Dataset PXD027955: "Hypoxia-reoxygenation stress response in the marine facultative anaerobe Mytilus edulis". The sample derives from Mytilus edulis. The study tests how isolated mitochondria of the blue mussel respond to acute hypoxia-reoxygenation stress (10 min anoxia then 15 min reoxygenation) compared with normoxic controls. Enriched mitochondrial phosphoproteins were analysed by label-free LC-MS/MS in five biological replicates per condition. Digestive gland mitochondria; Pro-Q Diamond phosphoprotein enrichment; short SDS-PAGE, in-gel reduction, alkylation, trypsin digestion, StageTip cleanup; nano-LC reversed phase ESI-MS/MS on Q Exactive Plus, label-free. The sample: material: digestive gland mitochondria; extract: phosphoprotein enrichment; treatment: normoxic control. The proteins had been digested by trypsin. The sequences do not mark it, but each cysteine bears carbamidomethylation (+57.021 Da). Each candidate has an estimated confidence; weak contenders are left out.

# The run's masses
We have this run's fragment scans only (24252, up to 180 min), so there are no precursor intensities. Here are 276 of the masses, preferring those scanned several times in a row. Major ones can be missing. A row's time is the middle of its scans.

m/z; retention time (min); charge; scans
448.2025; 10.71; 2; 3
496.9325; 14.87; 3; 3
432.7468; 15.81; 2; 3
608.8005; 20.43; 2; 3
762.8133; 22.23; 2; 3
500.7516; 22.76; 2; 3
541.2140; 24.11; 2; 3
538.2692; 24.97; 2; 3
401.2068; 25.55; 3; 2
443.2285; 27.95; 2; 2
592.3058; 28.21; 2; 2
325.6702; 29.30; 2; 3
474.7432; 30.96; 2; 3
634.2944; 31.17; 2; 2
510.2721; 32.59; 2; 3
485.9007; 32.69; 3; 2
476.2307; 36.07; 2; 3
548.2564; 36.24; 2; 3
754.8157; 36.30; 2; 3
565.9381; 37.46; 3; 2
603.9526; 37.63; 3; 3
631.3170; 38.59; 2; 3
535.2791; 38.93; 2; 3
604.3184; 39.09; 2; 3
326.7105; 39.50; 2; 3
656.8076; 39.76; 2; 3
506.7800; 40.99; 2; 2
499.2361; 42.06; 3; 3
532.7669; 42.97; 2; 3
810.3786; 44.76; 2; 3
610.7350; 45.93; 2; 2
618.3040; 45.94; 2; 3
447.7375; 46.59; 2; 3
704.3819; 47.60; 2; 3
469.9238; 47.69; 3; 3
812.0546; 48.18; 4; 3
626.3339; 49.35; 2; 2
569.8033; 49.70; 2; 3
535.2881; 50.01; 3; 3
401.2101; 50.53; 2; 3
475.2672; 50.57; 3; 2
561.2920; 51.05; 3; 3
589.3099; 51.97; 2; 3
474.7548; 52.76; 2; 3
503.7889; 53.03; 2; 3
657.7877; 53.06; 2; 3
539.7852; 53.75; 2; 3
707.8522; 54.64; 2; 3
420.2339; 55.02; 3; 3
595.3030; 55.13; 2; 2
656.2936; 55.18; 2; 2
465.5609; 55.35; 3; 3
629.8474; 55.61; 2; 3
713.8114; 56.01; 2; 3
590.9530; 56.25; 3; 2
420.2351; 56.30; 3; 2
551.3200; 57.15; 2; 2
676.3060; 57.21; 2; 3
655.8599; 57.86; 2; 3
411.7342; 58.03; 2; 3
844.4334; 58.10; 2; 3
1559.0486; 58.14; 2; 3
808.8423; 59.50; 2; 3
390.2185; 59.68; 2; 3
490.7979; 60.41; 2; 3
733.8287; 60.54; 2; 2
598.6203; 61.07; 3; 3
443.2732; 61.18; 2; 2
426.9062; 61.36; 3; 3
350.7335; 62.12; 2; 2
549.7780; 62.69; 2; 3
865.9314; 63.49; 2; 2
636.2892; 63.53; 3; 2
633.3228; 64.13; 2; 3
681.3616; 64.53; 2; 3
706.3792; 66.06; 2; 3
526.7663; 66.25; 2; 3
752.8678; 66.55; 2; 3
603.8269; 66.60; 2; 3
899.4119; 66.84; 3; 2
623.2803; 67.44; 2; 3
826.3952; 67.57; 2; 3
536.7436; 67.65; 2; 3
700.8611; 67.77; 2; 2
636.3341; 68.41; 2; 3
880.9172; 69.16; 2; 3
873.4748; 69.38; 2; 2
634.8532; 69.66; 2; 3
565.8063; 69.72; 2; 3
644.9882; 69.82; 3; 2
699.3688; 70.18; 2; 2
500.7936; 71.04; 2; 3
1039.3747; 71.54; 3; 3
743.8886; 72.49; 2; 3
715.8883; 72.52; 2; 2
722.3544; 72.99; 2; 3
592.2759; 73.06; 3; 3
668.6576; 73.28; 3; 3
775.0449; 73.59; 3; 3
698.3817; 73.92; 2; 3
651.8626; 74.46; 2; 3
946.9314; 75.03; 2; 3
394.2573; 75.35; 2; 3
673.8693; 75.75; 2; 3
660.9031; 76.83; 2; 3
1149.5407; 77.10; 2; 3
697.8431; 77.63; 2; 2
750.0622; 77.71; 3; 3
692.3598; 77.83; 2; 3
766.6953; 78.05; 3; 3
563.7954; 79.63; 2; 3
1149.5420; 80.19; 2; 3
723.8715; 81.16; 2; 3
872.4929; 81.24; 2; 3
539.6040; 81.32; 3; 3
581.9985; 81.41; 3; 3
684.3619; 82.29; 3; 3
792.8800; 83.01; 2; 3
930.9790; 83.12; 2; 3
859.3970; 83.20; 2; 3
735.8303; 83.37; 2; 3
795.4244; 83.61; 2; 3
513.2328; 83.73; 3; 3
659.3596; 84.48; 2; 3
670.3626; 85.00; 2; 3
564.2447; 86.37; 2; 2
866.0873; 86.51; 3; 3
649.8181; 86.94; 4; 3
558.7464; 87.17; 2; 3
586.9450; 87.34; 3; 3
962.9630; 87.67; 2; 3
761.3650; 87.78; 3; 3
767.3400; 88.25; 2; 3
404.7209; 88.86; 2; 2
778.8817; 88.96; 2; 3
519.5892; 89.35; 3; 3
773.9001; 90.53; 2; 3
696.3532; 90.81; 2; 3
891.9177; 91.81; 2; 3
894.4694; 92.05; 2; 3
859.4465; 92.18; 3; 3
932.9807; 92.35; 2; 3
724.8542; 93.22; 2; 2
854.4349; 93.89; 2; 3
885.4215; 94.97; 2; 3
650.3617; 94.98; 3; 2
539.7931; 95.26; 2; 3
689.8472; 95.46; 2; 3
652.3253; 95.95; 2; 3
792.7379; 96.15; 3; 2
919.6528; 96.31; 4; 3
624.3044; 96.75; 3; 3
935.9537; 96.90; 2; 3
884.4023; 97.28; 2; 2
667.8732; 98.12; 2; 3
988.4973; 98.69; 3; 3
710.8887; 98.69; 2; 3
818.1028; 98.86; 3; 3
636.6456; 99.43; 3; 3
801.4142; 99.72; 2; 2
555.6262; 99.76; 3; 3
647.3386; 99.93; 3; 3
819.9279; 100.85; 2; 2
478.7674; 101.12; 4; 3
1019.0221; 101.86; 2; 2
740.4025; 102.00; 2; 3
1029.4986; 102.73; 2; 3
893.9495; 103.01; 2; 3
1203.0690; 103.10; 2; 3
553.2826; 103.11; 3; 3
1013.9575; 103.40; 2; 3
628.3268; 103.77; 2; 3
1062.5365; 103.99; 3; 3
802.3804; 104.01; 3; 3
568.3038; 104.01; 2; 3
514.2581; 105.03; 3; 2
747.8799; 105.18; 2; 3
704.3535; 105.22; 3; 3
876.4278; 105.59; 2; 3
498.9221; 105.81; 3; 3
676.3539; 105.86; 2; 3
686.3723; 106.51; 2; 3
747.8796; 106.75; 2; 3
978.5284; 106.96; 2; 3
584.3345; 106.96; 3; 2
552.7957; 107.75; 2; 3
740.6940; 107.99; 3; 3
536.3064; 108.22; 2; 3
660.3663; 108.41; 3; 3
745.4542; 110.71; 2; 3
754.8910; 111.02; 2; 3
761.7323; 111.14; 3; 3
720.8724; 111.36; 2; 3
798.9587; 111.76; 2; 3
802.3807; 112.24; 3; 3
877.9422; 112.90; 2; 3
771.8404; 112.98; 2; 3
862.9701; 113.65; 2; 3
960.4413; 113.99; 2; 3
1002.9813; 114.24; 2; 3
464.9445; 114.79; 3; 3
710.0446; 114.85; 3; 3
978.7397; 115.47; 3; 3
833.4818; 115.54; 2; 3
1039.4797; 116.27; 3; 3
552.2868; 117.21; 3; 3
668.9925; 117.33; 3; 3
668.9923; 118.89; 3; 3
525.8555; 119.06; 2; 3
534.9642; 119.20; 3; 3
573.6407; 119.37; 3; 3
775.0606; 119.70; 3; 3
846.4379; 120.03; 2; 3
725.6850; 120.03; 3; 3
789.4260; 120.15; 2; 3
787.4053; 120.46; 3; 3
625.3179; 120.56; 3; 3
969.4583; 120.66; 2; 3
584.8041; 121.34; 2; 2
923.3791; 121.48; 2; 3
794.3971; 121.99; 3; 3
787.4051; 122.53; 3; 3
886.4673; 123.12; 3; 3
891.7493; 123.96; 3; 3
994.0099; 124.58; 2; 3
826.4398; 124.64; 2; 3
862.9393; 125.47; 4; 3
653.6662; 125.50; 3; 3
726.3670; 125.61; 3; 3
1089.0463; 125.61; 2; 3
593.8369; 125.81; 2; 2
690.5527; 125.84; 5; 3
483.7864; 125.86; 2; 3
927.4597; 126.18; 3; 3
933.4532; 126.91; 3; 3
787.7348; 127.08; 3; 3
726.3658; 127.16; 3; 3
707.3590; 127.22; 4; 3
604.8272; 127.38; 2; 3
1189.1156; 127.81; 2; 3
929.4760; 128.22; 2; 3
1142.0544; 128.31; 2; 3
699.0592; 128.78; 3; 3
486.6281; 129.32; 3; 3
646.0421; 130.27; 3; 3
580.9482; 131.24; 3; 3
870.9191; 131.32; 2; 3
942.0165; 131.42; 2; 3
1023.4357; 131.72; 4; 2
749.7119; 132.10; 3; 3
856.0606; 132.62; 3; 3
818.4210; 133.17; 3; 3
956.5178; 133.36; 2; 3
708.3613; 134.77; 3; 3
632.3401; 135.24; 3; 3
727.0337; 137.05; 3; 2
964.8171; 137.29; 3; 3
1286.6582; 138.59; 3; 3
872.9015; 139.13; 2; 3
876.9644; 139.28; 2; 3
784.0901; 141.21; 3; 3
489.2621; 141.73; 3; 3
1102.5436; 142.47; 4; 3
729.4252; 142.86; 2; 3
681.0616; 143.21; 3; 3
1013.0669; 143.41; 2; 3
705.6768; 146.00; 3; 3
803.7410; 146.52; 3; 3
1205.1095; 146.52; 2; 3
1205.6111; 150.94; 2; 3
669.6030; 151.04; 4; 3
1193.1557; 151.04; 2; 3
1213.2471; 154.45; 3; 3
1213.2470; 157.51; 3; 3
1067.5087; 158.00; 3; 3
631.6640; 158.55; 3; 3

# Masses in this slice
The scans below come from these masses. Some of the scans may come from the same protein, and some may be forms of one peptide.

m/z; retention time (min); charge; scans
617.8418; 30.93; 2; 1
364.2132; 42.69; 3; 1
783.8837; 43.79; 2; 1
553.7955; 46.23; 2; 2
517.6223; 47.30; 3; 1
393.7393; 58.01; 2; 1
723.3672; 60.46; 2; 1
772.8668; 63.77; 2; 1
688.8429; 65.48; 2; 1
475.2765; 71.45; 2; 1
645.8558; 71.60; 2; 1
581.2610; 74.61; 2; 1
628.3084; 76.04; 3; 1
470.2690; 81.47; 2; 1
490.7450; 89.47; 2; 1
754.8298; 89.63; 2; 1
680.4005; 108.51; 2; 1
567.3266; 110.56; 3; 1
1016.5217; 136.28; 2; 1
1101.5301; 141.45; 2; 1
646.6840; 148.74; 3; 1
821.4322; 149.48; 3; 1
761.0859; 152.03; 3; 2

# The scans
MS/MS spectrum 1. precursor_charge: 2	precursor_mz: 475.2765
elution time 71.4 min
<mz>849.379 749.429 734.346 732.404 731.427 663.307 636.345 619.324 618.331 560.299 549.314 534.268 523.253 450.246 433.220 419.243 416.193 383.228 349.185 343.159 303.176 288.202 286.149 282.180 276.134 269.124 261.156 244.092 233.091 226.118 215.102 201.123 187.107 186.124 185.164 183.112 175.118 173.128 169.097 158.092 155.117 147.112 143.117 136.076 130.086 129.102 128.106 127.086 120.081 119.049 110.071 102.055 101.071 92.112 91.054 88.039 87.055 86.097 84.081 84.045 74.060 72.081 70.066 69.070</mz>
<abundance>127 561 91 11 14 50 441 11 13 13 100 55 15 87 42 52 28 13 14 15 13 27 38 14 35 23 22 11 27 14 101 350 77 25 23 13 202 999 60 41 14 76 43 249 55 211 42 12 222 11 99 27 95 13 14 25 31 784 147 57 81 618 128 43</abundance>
Peaks accounted for: y1 at 175.12 | y2 at 303.18 | y3 at 450.25 | y4 at 549.31 | y5 at 636.35 | y6 at 749.43 | b2 at 201.12 | y1-NH3 at 158.09 | y2-NH3 at 286.15 | y3-NH3 at 433.22 | y5-H2O at 618.33 | y5-NH3 at 619.32 | y6-NH3 at 732.40 | b2-H2O at 183.11 | b4-H2O at 383.23 | a1 at 74.06 | a2 at 173.13 | internal SV-H2O at 169.10 | internal SV at 187.11 | internal FQ at 276.13 | imm. V at 72.08 | imm. Q-NH3 at 84.05 | imm. L/I at 86.10 | imm. Q at 101.07 | imm. F at 120.08
Call: TVISVFQR [very strong, 99%]
Source protein: Polypeptide N-acetylgalactosaminyltransferase (MEDL_2919, A0A8S3PXW3)

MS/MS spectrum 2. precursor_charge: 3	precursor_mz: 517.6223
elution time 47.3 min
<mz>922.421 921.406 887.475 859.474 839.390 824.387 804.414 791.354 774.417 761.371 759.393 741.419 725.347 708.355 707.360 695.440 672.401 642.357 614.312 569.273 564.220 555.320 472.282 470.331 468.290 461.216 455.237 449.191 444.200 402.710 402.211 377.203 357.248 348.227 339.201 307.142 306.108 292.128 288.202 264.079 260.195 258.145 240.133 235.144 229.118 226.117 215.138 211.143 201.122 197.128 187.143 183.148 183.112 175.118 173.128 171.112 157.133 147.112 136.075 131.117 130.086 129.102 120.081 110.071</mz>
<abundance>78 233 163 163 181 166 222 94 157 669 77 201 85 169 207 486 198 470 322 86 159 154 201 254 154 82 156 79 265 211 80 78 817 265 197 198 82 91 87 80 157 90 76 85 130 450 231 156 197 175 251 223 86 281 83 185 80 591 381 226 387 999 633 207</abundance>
Peaks accounted for: y1 at 147.11 | y2 at 260.20 | y3 at 357.25 | y4 at 470.33 | y6 at 695.44 | y6²⁺ at 348.23 | y1-H2O at 129.10 | y1-NH3 at 130.09 | b6-NH3 at 725.35 | b7-NH3 at 839.39 | internal PQI at 339.20
Call: KLQEENNPQIPLK [strong, 90%]
Source protein: Large ribosomal subunit protein bL28m (MEDL_50776, A0A8S3TXT4)

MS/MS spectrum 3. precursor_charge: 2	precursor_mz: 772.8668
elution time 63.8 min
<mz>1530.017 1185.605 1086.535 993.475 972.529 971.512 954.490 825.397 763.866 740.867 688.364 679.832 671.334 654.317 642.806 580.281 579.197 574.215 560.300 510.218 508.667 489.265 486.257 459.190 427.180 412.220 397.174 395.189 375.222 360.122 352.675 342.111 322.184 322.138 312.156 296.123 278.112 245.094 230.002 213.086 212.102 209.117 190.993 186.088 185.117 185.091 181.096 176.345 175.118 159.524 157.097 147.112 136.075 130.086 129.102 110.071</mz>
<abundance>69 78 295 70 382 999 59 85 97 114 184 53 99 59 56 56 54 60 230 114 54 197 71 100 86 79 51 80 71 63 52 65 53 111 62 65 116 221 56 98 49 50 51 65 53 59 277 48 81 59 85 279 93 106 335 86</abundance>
Peaks accounted for: y1 at 147.11 | y3 at 375.22 | y4 at 489.27 | y5 at 560.30 | y6 at 688.36 | y9 at 971.51 | y9²⁺ at 486.26 | y10 at 1086.54 | y11 at 1185.61 | b2 at 245.09 | b3 at 360.12 | b4 at 459.19 | b5 at 574.22 | y1-H2O at 129.10 | y1-NH3 at 130.09 | y6-NH3 at 671.33 | y9-NH3 at 954.49 | b2-CH4SO at 181.10 | b3-CH4SO at 296.12 | b3-H2O at 342.11 | b4-CH4SO at 395.19 | b5-CH4SO at 510.22 | parent-CH4SO²⁺ at 740.87 | internal PS-CO at 157.10 | internal PS at 185.09 | internal AN at 186.09 | internal PD at 213.09 | internal PDV at 312.16 | internal PSVQ at 412.22 | internal PDVD at 427.18
Call: M(ox)PDVDPSVQANLDK [very strong, 99%]
Source protein: ATPeF0F6 (MEDL_19909, A0A8S3R897)

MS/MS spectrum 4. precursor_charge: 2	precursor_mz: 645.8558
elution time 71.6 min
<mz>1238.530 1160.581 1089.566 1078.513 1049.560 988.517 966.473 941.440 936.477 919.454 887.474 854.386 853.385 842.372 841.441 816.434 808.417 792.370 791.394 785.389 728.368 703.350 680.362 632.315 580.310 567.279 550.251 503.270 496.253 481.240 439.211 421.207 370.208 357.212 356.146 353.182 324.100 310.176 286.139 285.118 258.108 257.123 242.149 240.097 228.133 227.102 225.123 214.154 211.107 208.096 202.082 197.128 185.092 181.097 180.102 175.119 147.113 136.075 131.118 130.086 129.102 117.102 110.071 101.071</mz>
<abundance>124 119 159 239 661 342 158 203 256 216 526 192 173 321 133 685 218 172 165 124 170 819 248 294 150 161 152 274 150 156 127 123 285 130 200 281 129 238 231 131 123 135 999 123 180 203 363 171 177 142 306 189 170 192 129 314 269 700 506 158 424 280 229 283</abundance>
Peaks accounted for: y1 at 147.11 | y2 at 310.18 | y4 at 567.28 | y5 at 680.36 | y6 at 808.42 | y7 at 936.48 | y8 at 1049.56 | b2 at 242.15 | y1-H2O at 129.10 | y1-NH3 at 130.09 | y3-H2O at 421.21 | y4-NH3 at 550.25 | y6-NH3 at 791.39 | y7-NH3 at 919.45 | y9-H2O²⁺ at 580.31 | b2-NH3 at 225.12 | a2 at 214.15 | internal QLQ at 370.21 | imm. Q at 101.07 | imm. Y at 136.08
Call: IQLQQLQEYK [very strong, 99%]
Source protein: Dynactin subunit 1 (MEDL_2336, A0A8S3PUC1)

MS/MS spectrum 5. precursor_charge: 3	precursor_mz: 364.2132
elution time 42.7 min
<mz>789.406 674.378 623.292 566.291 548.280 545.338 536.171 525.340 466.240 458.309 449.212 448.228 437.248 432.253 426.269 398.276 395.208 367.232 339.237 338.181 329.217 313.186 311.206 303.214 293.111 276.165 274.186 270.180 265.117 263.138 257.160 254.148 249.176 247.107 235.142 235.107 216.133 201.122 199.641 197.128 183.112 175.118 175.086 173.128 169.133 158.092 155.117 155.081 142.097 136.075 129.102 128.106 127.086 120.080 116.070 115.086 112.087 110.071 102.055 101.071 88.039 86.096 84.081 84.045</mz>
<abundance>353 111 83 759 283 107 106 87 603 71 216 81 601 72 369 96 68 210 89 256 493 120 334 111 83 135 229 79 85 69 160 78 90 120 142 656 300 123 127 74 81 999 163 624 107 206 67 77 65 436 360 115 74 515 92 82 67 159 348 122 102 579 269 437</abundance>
Peaks accounted for: y1 at 175.12 | y2 at 274.19 | y3 at 437.25 | y4 at 566.29 | b2 at 216.13 | b3 at 329.22 | b4 at 426.27 | b5 at 525.34 | y1-NH3 at 158.09 | y2-NH3 at 257.16 | y4-H2O at 548.28 | b3-H2O at 311.21 | a4 at 398.28 | internal PV-CO at 169.13 | internal PV at 197.13 | internal YV-CO at 235.14 | internal YV at 263.14 | internal EY-CO at 265.12 | internal EY at 293.11 | internal KIP at 339.24 | imm. E-H2O at 84.05 | imm. K-NH3 at 84.08 | imm. L/I at 86.10 | imm. E at 102.06 | imm. R-NH3 at 112.09 | imm. Y at 136.08
Call: SKIPVEYVR [very strong, 99%]
Source protein: asparagine--tRNA ligase (MEDL_65889, A0A8S3VAZ9)

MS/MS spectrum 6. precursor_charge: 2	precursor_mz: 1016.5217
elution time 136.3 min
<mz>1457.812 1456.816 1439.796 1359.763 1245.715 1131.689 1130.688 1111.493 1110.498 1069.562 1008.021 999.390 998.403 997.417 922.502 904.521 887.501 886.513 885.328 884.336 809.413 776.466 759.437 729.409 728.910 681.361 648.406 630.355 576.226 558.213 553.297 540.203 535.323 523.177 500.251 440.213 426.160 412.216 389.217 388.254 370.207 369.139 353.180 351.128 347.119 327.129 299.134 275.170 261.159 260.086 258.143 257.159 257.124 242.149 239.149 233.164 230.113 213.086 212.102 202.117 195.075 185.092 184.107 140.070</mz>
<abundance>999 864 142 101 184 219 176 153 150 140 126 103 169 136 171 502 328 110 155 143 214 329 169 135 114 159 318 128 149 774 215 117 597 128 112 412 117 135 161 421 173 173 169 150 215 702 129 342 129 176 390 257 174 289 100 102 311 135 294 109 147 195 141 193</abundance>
Peaks accounted for: y2 at 275.17 | y3 at 388.25 | y4 at 535.32 | y5 at 648.41 | y6 at 776.47 | y7 at 904.52 | y9 at 1130.69 | y10 at 1245.72 | y11 at 1359.76 | y12 at 1456.82 | y12²⁺ at 728.91 | b2 at 230.11 | b6 at 576.23 | y2-H2O at 257.16 | y2-NH3 at 258.14 | y6-NH3 at 759.44 | y7-NH3 at 887.50 | y12-NH3 at 1439.80 | b2-H2O at 212.10 | b2-NH3 at 213.09 | b3-H2O at 299.13 | b6-H2O at 558.21 | b9-H2O at 884.34 | b9-NH3 at 885.33 | b10-H2O at 997.42 | b10-NH3 at 998.40 | b11-H2O at 1110.50 | b11-NH3 at 1111.49 | a2 at 202.12 | internal LF-CO at 233.16 | internal IQ at 242.15 | internal QQ at 257.12 | internal SGD at 260.09 | internal LF at 261.16 | internal DPN at 327.13 | internal SSGD at 347.12 | internal IQQ at 370.21 | internal QLF at 389.22 | internal PNDL at 440.21 | internal PNDLI at 553.30 | y12²⁺ isotope at 729.41 | y9 isotope at 1131.69 | y12 isotope at 1457.81
Call: QTSSGDPNDLIQQLFIQK [very strong, 99%]
Source protein: ATPeF0F6 (MEDL_19909, A0A8S3R897)

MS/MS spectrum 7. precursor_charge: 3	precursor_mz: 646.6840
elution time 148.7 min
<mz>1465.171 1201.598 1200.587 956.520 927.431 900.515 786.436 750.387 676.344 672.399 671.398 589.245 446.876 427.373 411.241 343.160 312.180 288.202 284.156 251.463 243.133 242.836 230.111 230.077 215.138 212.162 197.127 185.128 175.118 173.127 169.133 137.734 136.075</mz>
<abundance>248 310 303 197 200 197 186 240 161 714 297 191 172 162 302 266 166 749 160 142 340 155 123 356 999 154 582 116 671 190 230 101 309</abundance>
Peaks accounted for: y1 at 175.12 | y2 at 312.18 | y3 at 411.24 | y5 at 671.40 | y6 at 786.44 | y8 at 956.52 | y10 at 1200.59 | b2 at 243.13 | a2 at 215.14 | internal VSP at 284.16 | y10 isotope at 1201.60
Call: ELVSPVLEDAVDFLVHR [very strong, 99%]
Source protein: Uncharacterized protein (MEDL_37276, A0A8S3T0A8)

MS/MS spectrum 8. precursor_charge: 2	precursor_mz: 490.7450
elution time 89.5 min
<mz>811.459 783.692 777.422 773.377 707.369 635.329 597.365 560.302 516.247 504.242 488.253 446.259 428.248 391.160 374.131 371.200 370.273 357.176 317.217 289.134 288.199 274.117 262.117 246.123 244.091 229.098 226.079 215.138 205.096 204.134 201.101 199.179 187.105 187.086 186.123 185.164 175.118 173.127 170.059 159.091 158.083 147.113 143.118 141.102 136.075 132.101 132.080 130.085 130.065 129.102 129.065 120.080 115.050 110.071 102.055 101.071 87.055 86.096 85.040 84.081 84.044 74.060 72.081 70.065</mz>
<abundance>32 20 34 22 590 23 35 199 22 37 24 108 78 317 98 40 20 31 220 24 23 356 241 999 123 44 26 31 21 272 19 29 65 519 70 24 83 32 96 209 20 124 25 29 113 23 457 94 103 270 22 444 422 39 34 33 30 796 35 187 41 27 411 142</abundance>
Peaks accounted for: y1 at 147.11 | y2 at 204.13 | y3 at 317.22 | y4 at 446.26 | y5 at 560.30 | y6 at 707.37 | b2 at 274.12 | y1-H2O at 129.10 | y1-NH3 at 130.09 | y2-H2O at 186.12 | y2-NH3 at 187.11 | y4-H2O at 428.25 | a2 at 246.12 | internal NE at 244.09 | internal FN at 262.12 | internal NEL at 357.18 | internal FNE at 391.16 | internal FNEL at 504.24 | imm. E-H2O at 84.04 | imm. K-NH3 at 84.08 | imm. L/I at 86.10 | imm. N at 87.06 | imm. E at 102.06 | imm. F at 120.08 | imm. W at 159.09
Call: SWFNELGK [very strong, 99%]
Source protein: Polypeptide N-acetylgalactosaminyltransferase (MEDL_2919, A0A8S3PXW3)

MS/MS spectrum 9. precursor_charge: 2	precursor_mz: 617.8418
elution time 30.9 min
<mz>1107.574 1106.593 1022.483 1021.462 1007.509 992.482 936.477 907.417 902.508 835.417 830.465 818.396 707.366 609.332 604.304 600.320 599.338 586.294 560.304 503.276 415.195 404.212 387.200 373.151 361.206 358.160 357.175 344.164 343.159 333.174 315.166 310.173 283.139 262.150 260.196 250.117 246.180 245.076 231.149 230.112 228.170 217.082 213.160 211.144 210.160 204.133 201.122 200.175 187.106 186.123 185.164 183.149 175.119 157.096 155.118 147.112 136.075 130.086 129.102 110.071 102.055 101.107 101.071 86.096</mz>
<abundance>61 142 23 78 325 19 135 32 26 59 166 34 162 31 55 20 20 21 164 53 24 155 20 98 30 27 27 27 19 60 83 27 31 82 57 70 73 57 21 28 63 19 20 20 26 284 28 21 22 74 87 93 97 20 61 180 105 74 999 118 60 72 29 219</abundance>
Peaks accounted for: y1 at 147.11 | y2 at 204.13 | y3 at 333.17 | y4 at 404.21 | y5 at 503.28 | y6 at 560.30 | y7 at 707.37 | y8 at 835.42 | y9 at 936.48 | y10 at 1007.51 | y11 at 1106.59 | b2 at 228.17 | b9 at 902.51 | y1-H2O at 129.10 | y1-NH3 at 130.09 | y2-H2O at 186.12 | y2-NH3 at 187.11 | y3-H2O at 315.17 | y8-NH3 at 818.40 | b2-H2O at 210.16 | b2-NH3 at 211.14 | a1 at 101.11 | a2 at 200.18 | parent-NH3²⁺ at 609.33 | internal GV at 157.10 | internal TQ at 230.11 | internal GVAE at 357.18 | imm. Q at 101.07 | imm. E at 102.06
Call: KVATQFGVAEGK [very strong, 99%]
Source protein: ATPeF0F6 (MEDL_19909, A0A8S3R897)

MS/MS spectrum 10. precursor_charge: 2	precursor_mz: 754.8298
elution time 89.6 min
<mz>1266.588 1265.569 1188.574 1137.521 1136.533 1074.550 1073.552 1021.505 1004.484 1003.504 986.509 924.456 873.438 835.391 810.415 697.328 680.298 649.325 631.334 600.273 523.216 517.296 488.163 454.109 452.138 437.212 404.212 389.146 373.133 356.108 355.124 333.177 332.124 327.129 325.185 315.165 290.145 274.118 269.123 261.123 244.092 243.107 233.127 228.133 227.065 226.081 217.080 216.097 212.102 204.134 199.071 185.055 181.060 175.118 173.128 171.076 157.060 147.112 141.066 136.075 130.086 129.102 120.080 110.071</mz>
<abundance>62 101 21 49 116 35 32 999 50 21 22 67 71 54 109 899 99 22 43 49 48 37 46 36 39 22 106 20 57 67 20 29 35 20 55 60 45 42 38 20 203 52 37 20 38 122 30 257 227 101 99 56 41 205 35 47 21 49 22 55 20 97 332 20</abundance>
Peaks accounted for: y1 at 175.12 | y2 at 290.15 | y3 at 437.21 | y4 at 600.27 | y5 at 697.33 | y6 at 810.42 | y7 at 924.46 | y8 at 1021.51 | y9 at 1136.53 | y10 at 1265.57 | b2 at 244.09 | b3 at 373.13 | b4 at 488.16 | y5-NH3 at 680.30 | y8-H2O at 1003.50 | y8-NH3 at 1004.48 | b2-H2O at 226.08 | b2-NH3 at 227.07 | b3-H2O at 355.12 | b3-NH3 at 356.11 | a2 at 216.10 | internal PN at 212.10 | internal NI at 228.13 | internal PY-CO at 233.13 | internal PY at 261.12 | internal PNI at 325.19 | internal DPN at 327.13 | internal PYFD at 523.22 | imm. F at 120.08 | imm. Y at 136.08
Call: NEEDPNIPYFDR [strong, 90%]
Source protein: ATPeF0F6 (MEDL_19909, A0A8S3R897)

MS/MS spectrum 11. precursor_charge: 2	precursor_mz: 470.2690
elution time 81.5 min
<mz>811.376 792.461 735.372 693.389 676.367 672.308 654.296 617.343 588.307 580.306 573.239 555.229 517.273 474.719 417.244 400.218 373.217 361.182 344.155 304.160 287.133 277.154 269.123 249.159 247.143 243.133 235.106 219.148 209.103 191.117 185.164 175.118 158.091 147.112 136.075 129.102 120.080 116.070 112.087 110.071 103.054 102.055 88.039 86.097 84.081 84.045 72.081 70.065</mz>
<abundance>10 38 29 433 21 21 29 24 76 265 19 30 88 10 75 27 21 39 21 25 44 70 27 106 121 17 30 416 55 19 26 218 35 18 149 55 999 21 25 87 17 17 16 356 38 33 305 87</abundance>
Peaks accounted for: y1 at 175.12 | y2 at 304.16 | y3 at 417.24 | y4 at 580.31 | y5 at 693.39 | y6 at 792.46 | b2 at 247.14 | y1-NH3 at 158.09 | y2-NH3 at 287.13 | y3-NH3 at 400.22 | y5-NH3 at 676.37 | a2 at 219.15 | internal IE at 243.13 | internal IY-CO at 249.16 | internal IY at 277.15 | imm. V at 72.08 | imm. E-H2O at 84.05 | imm. L/I at 86.10 | imm. E at 102.06 | imm. R-NH3 at 112.09 | imm. F at 120.08 | imm. Y at 136.08
Call: FVIYIER [very strong, 99%]
Source protein: Dynactin subunit 1 (MEDL_2336, A0A8S3PUC1)

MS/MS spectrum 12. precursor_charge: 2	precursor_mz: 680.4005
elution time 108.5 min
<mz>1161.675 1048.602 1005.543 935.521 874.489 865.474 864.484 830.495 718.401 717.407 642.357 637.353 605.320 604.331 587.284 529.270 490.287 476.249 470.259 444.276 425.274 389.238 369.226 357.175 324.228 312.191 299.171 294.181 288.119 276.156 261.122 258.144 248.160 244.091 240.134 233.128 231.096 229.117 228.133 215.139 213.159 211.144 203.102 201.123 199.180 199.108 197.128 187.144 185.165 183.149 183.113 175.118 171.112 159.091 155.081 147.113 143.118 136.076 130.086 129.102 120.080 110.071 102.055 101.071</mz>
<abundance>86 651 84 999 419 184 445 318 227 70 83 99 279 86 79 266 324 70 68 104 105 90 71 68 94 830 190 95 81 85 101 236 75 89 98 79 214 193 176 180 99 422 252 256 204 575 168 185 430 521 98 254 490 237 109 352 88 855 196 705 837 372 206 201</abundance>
Peaks accounted for: y1 at 147.11 | y2 at 276.16 | y3 at 389.24 | y4 at 490.29 | y5 at 637.35 | y8 at 864.48 | y9 at 935.52 | y10 at 1048.60 | y11 at 1161.68 | b2 at 199.11 | b3 at 312.19 | b4 at 425.27 | y1-H2O at 129.10 | y1-NH3 at 130.09 | y2-H2O at 258.14 | b3-H2O at 294.18 | a2 at 171.11 | internal PI-CO at 183.15 | internal TI-CO at 187.14 | internal TI-H2O at 197.13 | internal PI at 211.14 | internal TI at 215.14 | internal GGL at 228.13 | internal IAGG at 299.17 | internal PII at 324.23 | imm. E at 102.06 | imm. F at 120.08
Call: TPIIAGGLFTIEK [very strong, 99%]
Source protein: Polypeptide N-acetylgalactosaminyltransferase (MEDL_2919, A0A8S3PXW3)

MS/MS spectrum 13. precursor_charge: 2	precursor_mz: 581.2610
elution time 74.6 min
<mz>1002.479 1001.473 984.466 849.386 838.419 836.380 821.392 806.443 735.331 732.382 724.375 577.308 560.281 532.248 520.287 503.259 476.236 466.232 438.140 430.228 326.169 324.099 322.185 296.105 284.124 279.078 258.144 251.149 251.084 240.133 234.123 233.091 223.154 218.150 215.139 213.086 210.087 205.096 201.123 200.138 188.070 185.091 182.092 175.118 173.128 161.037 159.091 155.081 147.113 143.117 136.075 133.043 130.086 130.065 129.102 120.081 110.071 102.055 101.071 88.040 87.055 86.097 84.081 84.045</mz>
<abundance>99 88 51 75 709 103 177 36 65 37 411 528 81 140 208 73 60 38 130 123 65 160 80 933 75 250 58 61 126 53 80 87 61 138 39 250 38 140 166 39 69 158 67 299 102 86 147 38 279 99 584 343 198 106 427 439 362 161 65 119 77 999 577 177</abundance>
Peaks accounted for: y1 at 175.12 | y2 at 322.19 | y4 at 520.29 | y5 at 577.31 | y6 at 724.38 | y7 at 838.42 | y8 at 1001.47 | b2 at 324.10 | b3 at 438.14 | y4-NH3 at 503.26 | y5-NH3 at 560.28 | y7-NH3 at 821.39 | a1 at 133.04 | a2 at 296.11 | internal GP at 155.08 | internal FG at 205.10 | imm. N at 87.06 | imm. F at 120.08 | imm. Y at 136.08 | y8 isotope at 1002.48
Call: CYNFGPTFR [very strong, 99%]
Source protein: asparagine--tRNA ligase (MEDL_65889, A0A8S3VAZ9)

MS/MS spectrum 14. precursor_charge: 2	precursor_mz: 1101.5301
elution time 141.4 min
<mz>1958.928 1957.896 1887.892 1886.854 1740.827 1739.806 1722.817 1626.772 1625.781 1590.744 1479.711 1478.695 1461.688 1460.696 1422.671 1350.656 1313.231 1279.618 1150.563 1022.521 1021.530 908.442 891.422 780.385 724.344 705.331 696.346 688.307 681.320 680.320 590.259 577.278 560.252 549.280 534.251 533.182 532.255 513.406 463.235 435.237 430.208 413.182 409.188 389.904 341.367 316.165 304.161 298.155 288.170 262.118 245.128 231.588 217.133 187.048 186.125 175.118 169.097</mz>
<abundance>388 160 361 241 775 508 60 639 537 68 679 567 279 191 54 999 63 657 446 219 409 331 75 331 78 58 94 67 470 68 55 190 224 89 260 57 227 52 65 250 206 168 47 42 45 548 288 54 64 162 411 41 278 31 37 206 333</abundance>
Peaks accounted for: y1 at 175.12 | y2 at 304.16 | y4 at 534.25 | y5 at 681.32 | y6 at 780.39 | y7 at 908.44 | y8 at 1021.53 | y9 at 1150.56 | y10 at 1279.62 | y11 at 1350.66 | y12 at 1478.70 | y13 at 1625.78 | y14 at 1739.81 | y15 at 1886.85 | y16 at 1957.90 | b2 at 245.13 | b3 at 316.17 | b4 at 463.24 | b5 at 577.28 | b6 at 724.34 | b12 at 1422.67 | y7-NH3 at 891.42 | y12-H2O at 1460.70 | y12-NH3 at 1461.69 | y14-NH3 at 1722.82 | b3-H2O at 298.16 | b5-NH3 at 560.25 | a2 at 217.13 | a3 at 288.17 | a4 at 435.24 | a5 at 549.28 | a6 at 696.35 | internal PA at 169.10 | internal FN at 262.12 | internal FNF at 409.19 | internal PAFN at 430.21 | internal PAFNFQ at 705.33 | y13 isotope at 1626.77
Call: FPAFNFQAEELQVFTEER [very strong, 99%]
Source protein: ATPeF0F6 (MEDL_19909, A0A8S3R897)

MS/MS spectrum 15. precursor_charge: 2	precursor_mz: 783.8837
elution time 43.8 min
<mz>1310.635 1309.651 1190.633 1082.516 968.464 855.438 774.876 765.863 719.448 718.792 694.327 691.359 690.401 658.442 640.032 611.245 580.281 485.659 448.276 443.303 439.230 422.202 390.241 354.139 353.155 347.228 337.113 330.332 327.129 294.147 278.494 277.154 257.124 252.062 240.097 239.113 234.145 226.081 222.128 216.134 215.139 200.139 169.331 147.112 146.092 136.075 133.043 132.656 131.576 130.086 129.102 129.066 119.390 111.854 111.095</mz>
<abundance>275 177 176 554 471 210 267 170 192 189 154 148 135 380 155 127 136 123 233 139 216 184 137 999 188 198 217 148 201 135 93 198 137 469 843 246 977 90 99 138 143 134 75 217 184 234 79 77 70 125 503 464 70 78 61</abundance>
Peaks accounted for: nothing assigned
Call: unknown

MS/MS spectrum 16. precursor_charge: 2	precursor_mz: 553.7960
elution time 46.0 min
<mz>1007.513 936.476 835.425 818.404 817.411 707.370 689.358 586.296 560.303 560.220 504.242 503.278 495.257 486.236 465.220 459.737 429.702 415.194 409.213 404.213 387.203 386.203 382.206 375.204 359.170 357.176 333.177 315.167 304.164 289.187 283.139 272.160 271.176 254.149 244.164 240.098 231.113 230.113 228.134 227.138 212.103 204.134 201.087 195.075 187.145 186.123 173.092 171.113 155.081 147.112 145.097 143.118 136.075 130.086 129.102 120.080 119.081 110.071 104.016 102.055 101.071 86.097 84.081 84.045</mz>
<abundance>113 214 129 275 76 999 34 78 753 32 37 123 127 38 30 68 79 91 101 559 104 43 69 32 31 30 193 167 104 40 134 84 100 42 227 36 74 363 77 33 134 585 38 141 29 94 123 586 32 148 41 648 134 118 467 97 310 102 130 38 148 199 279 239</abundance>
Compared with scan 9, this peptide measures about 128.09 Da lighter. Recurring here: scan 9's y3, y4, y5, y6, y7, y8, y9 and y10.
Peaks accounted for: y1 at 147.11 | y2 at 204.13 | y3 at 333.18 | y4 at 404.21 | y5 at 503.28 | y6 at 560.30 | y7 at 707.37 | y8 at 835.43 | y9 at 936.48 | y10 at 1007.51 | b2 at 171.11 | b3 at 272.16 | y1-H2O at 129.10 | y1-NH3 at 130.09 | y2-H2O at 186.12 | y3-H2O at 315.17 | y4-H2O at 386.20 | y7-H2O at 689.36 | y8-H2O at 817.41 | y8-NH3 at 818.40 | y8-H2O²⁺ at 409.21 | y9-H2O²⁺ at 459.74 | y10-H2O²⁺ at 495.26 | b3-H2O at 254.15 | b4-H2O at 382.21 | b6-H2O at 586.30 | a2 at 143.12 | a3 at 244.16 | internal AT-CO at 145.10 | internal AT-H2O at 155.08 | internal AT at 173.09 | internal AE at 201.09 | internal TQ-H2O at 212.10 | internal GVA at 228.13 | internal TQ at 230.11 | internal FGV at 304.16 | internal GVAE at 357.18 | internal FGVA at 375.20 | imm. E-H2O at 84.05 | imm. K-NH3 at 84.08 | imm. Q at 101.07 | imm. E at 102.06 | imm. F at 120.08
Call: VATQFGVAEGK [very strong, 99%]
Source protein: ATPeF0F6 (MEDL_19909, A0A8S3R897)

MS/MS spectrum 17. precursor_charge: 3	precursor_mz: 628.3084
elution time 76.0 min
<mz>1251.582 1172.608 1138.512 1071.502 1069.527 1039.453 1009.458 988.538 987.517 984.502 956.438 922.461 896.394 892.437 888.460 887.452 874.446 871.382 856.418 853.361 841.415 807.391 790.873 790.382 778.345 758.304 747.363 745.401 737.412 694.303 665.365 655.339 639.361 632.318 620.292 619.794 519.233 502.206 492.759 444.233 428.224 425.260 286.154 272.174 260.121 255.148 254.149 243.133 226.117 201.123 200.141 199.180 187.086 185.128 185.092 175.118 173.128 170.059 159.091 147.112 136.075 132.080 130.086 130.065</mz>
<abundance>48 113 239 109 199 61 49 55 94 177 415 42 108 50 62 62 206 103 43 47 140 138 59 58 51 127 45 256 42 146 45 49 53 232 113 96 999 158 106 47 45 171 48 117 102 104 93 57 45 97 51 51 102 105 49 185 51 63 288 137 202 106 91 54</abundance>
Peaks accounted for: y1 at 175.12 | y4 at 519.23 | y4²⁺ at 260.12 | y5 at 632.32 | y6 at 745.40 | y7 at 874.45 | y8 at 987.52 | y10 at 1172.61 | y11²⁺ at 655.34 | b2 at 286.15 | b7 at 896.39 | b8 at 1009.46 | b9 at 1138.51 | b10 at 1251.58 | y4-NH3 at 502.21 | y13-H2O²⁺ at 790.38 | y13-NH3²⁺ at 790.87 | internal LE at 243.13 | imm. W at 159.09
Call: VWQCHGQLEIIPCSR [very strong, 99%]
Source protein: Polypeptide N-acetylgalactosaminyltransferase (MEDL_2919, A0A8S3PXW3)

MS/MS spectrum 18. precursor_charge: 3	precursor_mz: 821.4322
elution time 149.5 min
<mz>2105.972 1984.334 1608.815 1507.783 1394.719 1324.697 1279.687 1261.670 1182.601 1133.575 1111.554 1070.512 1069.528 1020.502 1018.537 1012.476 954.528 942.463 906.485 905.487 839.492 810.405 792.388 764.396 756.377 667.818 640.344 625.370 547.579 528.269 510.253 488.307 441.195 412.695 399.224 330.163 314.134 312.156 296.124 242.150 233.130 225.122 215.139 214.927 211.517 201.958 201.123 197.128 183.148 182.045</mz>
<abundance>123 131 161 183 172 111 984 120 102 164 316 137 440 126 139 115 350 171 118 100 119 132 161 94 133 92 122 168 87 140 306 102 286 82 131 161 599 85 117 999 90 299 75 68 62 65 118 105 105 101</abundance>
Peaks accounted for: y4 at 488.31 | y5 at 625.37 | y7 at 839.49 | y8 at 954.53 | y11 at 1279.69 | y11²⁺ at 640.34 | y12 at 1394.72 | y13 at 1507.78 | b2 at 242.15 | y11-H2O at 1261.67 | b2-NH3 at 225.12 | internal PTD-H2O at 296.12 | internal TDL-H2O at 312.16 | internal PTD at 314.13 | internal TDL at 330.16 | internal DPLD at 441.20 | internal PTDLT at 528.27
Call: LQWPTDLTIDPLDDTLHILDK [strong, 90%]
Source protein: Teneurin-a (MEDL_68533, A0A8S3VRM1)

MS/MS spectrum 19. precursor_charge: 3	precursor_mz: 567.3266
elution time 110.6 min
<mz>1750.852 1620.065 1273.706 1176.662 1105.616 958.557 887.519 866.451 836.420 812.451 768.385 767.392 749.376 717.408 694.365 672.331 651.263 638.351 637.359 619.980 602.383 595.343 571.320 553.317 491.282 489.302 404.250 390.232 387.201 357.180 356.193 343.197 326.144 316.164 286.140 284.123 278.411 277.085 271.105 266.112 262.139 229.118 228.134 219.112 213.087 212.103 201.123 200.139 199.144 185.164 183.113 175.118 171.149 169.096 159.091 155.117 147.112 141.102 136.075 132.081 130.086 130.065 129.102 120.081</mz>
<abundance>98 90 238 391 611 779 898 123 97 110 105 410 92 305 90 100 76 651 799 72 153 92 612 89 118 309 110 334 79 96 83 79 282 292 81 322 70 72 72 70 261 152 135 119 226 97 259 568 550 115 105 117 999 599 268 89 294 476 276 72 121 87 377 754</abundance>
Peaks accounted for: y1 at 147.11 | y2 at 262.14 | y3 at 390.23 | y4 at 489.30 | y5 at 602.38 | y6 at 717.41 | y8 at 887.52 | y9 at 958.56 | y10 at 1105.62 | y10²⁺ at 553.32 | y11 at 1176.66 | y12 at 1273.71 | y12²⁺ at 637.36 | b2 at 199.14 | b6 at 595.34 | y1-H2O at 129.10 | y1-NH3 at 130.09 | a2 at 171.15 | internal PA-CO at 141.10 | internal PA at 169.10 | internal LD-CO at 201.12 | internal DP at 213.09 | internal AF at 219.11 | internal LD at 229.12 | internal DPA at 284.12 | internal GLD at 286.14 | internal PAF at 316.16 | internal VKD at 343.20 | internal PAFA at 387.20 | imm. F at 120.08
Call: VVLDPAFAGLDIVKDK [very strong, 99%]
Source protein: sphinganine-1-phosphate aldolase (MEDL_7266, A0A8S3QE47)

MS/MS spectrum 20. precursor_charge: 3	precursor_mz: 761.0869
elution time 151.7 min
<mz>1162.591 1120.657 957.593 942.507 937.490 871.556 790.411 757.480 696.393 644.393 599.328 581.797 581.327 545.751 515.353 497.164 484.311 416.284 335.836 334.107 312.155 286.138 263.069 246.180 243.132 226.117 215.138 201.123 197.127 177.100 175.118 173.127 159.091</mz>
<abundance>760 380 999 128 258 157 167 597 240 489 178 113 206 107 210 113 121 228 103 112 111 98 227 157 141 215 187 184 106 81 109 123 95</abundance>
Peaks accounted for: nothing assigned
Call: no confident match
Part of the spectrum fits: EIKETLIDM(ox)AYSLIEVGLVK, charge 3, m/z 760.75; its peaks: b2 at 243.13 | y2 at 246.18 | y4 at 416.28 | y5 at 515.35 | y7 at 757.48 | y9 at 957.59 | y10 at 1120.66

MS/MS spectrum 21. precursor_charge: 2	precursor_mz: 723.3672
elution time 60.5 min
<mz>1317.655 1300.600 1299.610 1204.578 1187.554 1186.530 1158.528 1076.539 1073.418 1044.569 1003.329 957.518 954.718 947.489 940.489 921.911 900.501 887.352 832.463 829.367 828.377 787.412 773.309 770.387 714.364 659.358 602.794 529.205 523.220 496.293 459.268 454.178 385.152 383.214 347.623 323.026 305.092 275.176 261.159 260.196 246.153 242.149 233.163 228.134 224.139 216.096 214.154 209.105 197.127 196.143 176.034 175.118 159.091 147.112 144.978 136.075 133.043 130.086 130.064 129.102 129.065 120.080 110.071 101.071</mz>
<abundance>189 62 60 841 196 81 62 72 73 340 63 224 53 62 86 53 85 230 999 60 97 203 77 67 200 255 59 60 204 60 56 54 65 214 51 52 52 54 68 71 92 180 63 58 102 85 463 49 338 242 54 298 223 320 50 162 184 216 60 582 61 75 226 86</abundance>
Peaks accounted for: y1 at 175.12 | y2 at 246.15 | y3 at 383.21 | y4 at 496.29 | y5 at 659.36 | y6 at 787.41 | y7 at 900.50 | y8 at 957.52 | y9 at 1044.57 | y10 at 1204.58 | y10²⁺ at 602.79 | y11 at 1317.66 | b2 at 242.15 | y6-NH3 at 770.39 | y8-NH3 at 940.49 | y10-NH3 at 1187.55 | b2-H2O at 224.14 | b3-NH3 at 385.15 | b5-NH3 at 529.21 | a1 at 101.07 | a2 at 214.15 | parent-H2O²⁺ at 714.36 | imm. H at 110.07 | imm. C(cam) at 133.04 | imm. Y at 136.08
Call: QICSGLQYLHAR [very strong, 99%]
Source protein: non-specific serine/threonine protein kinase (MEDL_17241, A0A8S3R7B0)

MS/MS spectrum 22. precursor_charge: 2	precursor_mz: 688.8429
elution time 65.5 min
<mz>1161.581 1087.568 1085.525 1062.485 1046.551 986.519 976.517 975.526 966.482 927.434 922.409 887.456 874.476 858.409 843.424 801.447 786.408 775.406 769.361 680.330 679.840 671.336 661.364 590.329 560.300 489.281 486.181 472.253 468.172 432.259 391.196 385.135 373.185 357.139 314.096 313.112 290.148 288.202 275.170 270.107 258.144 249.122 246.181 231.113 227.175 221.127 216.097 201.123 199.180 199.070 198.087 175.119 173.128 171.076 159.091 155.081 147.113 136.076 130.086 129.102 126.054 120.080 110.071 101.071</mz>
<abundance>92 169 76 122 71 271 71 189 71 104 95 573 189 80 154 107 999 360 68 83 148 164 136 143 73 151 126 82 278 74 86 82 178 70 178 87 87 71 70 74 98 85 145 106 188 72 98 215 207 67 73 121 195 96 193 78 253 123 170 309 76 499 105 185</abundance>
Peaks accounted for: y1 at 147.11 | y2 at 246.18 | y3 at 432.26 | y4 at 489.28 | y5 at 590.33 | y6 at 661.36 | y7 at 775.41 | y8 at 874.48 | y9 at 975.53 | y10 at 1046.55 | y11 at 1161.58 | b2 at 216.10 | y1-H2O at 129.10 | y1-NH3 at 130.09 | y4-NH3 at 472.25 | b2-H2O at 198.09 | b2-NH3 at 199.07 | b3-H2O at 313.11 | b3-NH3 at 314.10 | b4-NH3 at 385.14 | b5-NH3 at 486.18 | a1 at 101.07 | parent-H2O²⁺ at 679.84 | parent-NH3²⁺ at 680.33 | imm. W at 159.09
Call: QSDATVNATGWVK [very strong, 99%]
Source protein: asparagine--tRNA ligase (MEDL_65889, A0A8S3VAZ9)

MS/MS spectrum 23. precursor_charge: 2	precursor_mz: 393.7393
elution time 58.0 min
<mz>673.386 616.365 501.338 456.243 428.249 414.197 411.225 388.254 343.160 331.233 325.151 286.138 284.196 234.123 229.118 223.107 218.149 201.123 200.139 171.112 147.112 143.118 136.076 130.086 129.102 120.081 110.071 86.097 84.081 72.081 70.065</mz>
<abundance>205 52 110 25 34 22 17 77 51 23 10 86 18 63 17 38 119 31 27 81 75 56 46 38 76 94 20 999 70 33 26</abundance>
Peaks accounted for: y1 at 147.11 | y2 at 218.15 | y3 at 331.23 | y4 at 388.25 | y5 at 501.34 | y6 at 616.37 | y7 at 673.39 | b2 at 171.11 | b3 at 286.14 | b5 at 456.24 | y1-H2O at 129.10 | y1-NH3 at 130.09 | y2-H2O at 200.14 | y2-NH3 at 201.12 | a2 at 143.12 | a5 at 428.25 | internal DL at 229.12 | internal LGL at 284.20 | internal GDLG at 343.16 | imm. K-NH3 at 84.08 | imm. L/I at 86.10
Call: LGDLGLAK [strong, 95%] / LGDLGIAK [very weak, 5%]
Leucine and isoleucine cannot be told apart here.
Source protein: non-specific serine/threonine protein kinase (MEDL_17241, A0A8S3R7B0)

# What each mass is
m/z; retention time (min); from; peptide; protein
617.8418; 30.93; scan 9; KVATQFGVAEGK; ATPeF0F6 (A0A8S3R897)
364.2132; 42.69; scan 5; SKIPVEYVR; asparagine--tRNA ligase (A0A8S3VAZ9)
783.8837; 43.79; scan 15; unknown; -
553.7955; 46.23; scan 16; VATQFGVAEGK; ATPeF0F6 (A0A8S3R897)
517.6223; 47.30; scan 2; KLQEENNPQIPLK; Large ribosomal subunit protein bL28m (A0A8S3TXT4)
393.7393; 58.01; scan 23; LGDLGLAK; non-specific serine/threonine protein kinase (A0A8S3R7B0)
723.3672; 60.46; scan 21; QICSGLQYLHAR; non-specific serine/threonine protein kinase (A0A8S3R7B0)
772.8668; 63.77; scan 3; M(ox)PDVDPSVQANLDK; ATPeF0F6 (A0A8S3R897)
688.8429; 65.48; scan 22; QSDATVNATGWVK; asparagine--tRNA ligase (A0A8S3VAZ9)
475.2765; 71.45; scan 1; TVISVFQR; Polypeptide N-acetylgalactosaminyltransferase (A0A8S3PXW3)
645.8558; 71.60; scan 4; IQLQQLQEYK; Dynactin subunit 1 (A0A8S3PUC1)
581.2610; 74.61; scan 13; CYNFGPTFR; asparagine--tRNA ligase (A0A8S3VAZ9)
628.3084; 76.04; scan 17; VWQCHGQLEIIPCSR; Polypeptide N-acetylgalactosaminyltransferase (A0A8S3PXW3)
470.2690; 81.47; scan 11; FVIYIER; Dynactin subunit 1 (A0A8S3PUC1)
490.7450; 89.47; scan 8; SWFNELGK; Polypeptide N-acetylgalactosaminyltransferase (A0A8S3PXW3)
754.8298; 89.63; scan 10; NEEDPNIPYFDR; ATPeF0F6 (A0A8S3R897)
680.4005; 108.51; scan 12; TPIIAGGLFTIEK; Polypeptide N-acetylgalactosaminyltransferase (A0A8S3PXW3)
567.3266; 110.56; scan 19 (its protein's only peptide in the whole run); VVLDPAFAGLDIVKDK; sphinganine-1-phosphate aldolase (A0A8S3QE47) (rests on one peptide)
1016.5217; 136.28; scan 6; QTSSGDPNDLIQQLFIQK; ATPeF0F6 (A0A8S3R897)
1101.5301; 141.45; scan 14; FPAFNFQAEELQVFTEER; ATPeF0F6 (A0A8S3R897)
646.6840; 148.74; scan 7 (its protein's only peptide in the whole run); ELVSPVLEDAVDFLVHR; Uncharacterized protein (A0A8S3T0A8) (rests on one peptide)
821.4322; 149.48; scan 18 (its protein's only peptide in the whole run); LQWPTDLTIDPLDDTLHILDK; Teneurin-a (A0A8S3VRM1) (rests on one peptide)
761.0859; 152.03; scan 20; unknown; -

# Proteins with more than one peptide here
- Scans 1, 8, 12 and 17: 4 peptides of Polypeptide N-acetylgalactosaminyltransferase (MEDL_2919, A0A8S3PXW3). These scans cover residues 174-181, 322-342 and 361-375 of its 591 residues.
- Scans 3, 6, 9, 10, 14 and 16: 6 peptides of ATPeF0F6 (MEDL_19909, A0A8S3R897). These scans cover residues 229-246, 261-274, 278-289, 296-313 and 335-346 of its 348 residues.
- Scans 4 and 11: 2 peptides of Dynactin subunit 1 (MEDL_2336, A0A8S3PUC1). These scans cover residues 307-316 and 1528-1534 of its 1593 residues.
- Scans 5, 13 and 22: 3 peptides of asparagine--tRNA ligase (MEDL_65889, A0A8S3VAZ9). These scans cover residues 38-50, 131-139 and 245-253 of its 403 residues.
- Scans 21 and 23: 2 peptides of non-specific serine/threonine protein kinase (MEDL_17241, A0A8S3R7B0). These scans cover residues 118-129 and 152-159 of its 465 residues.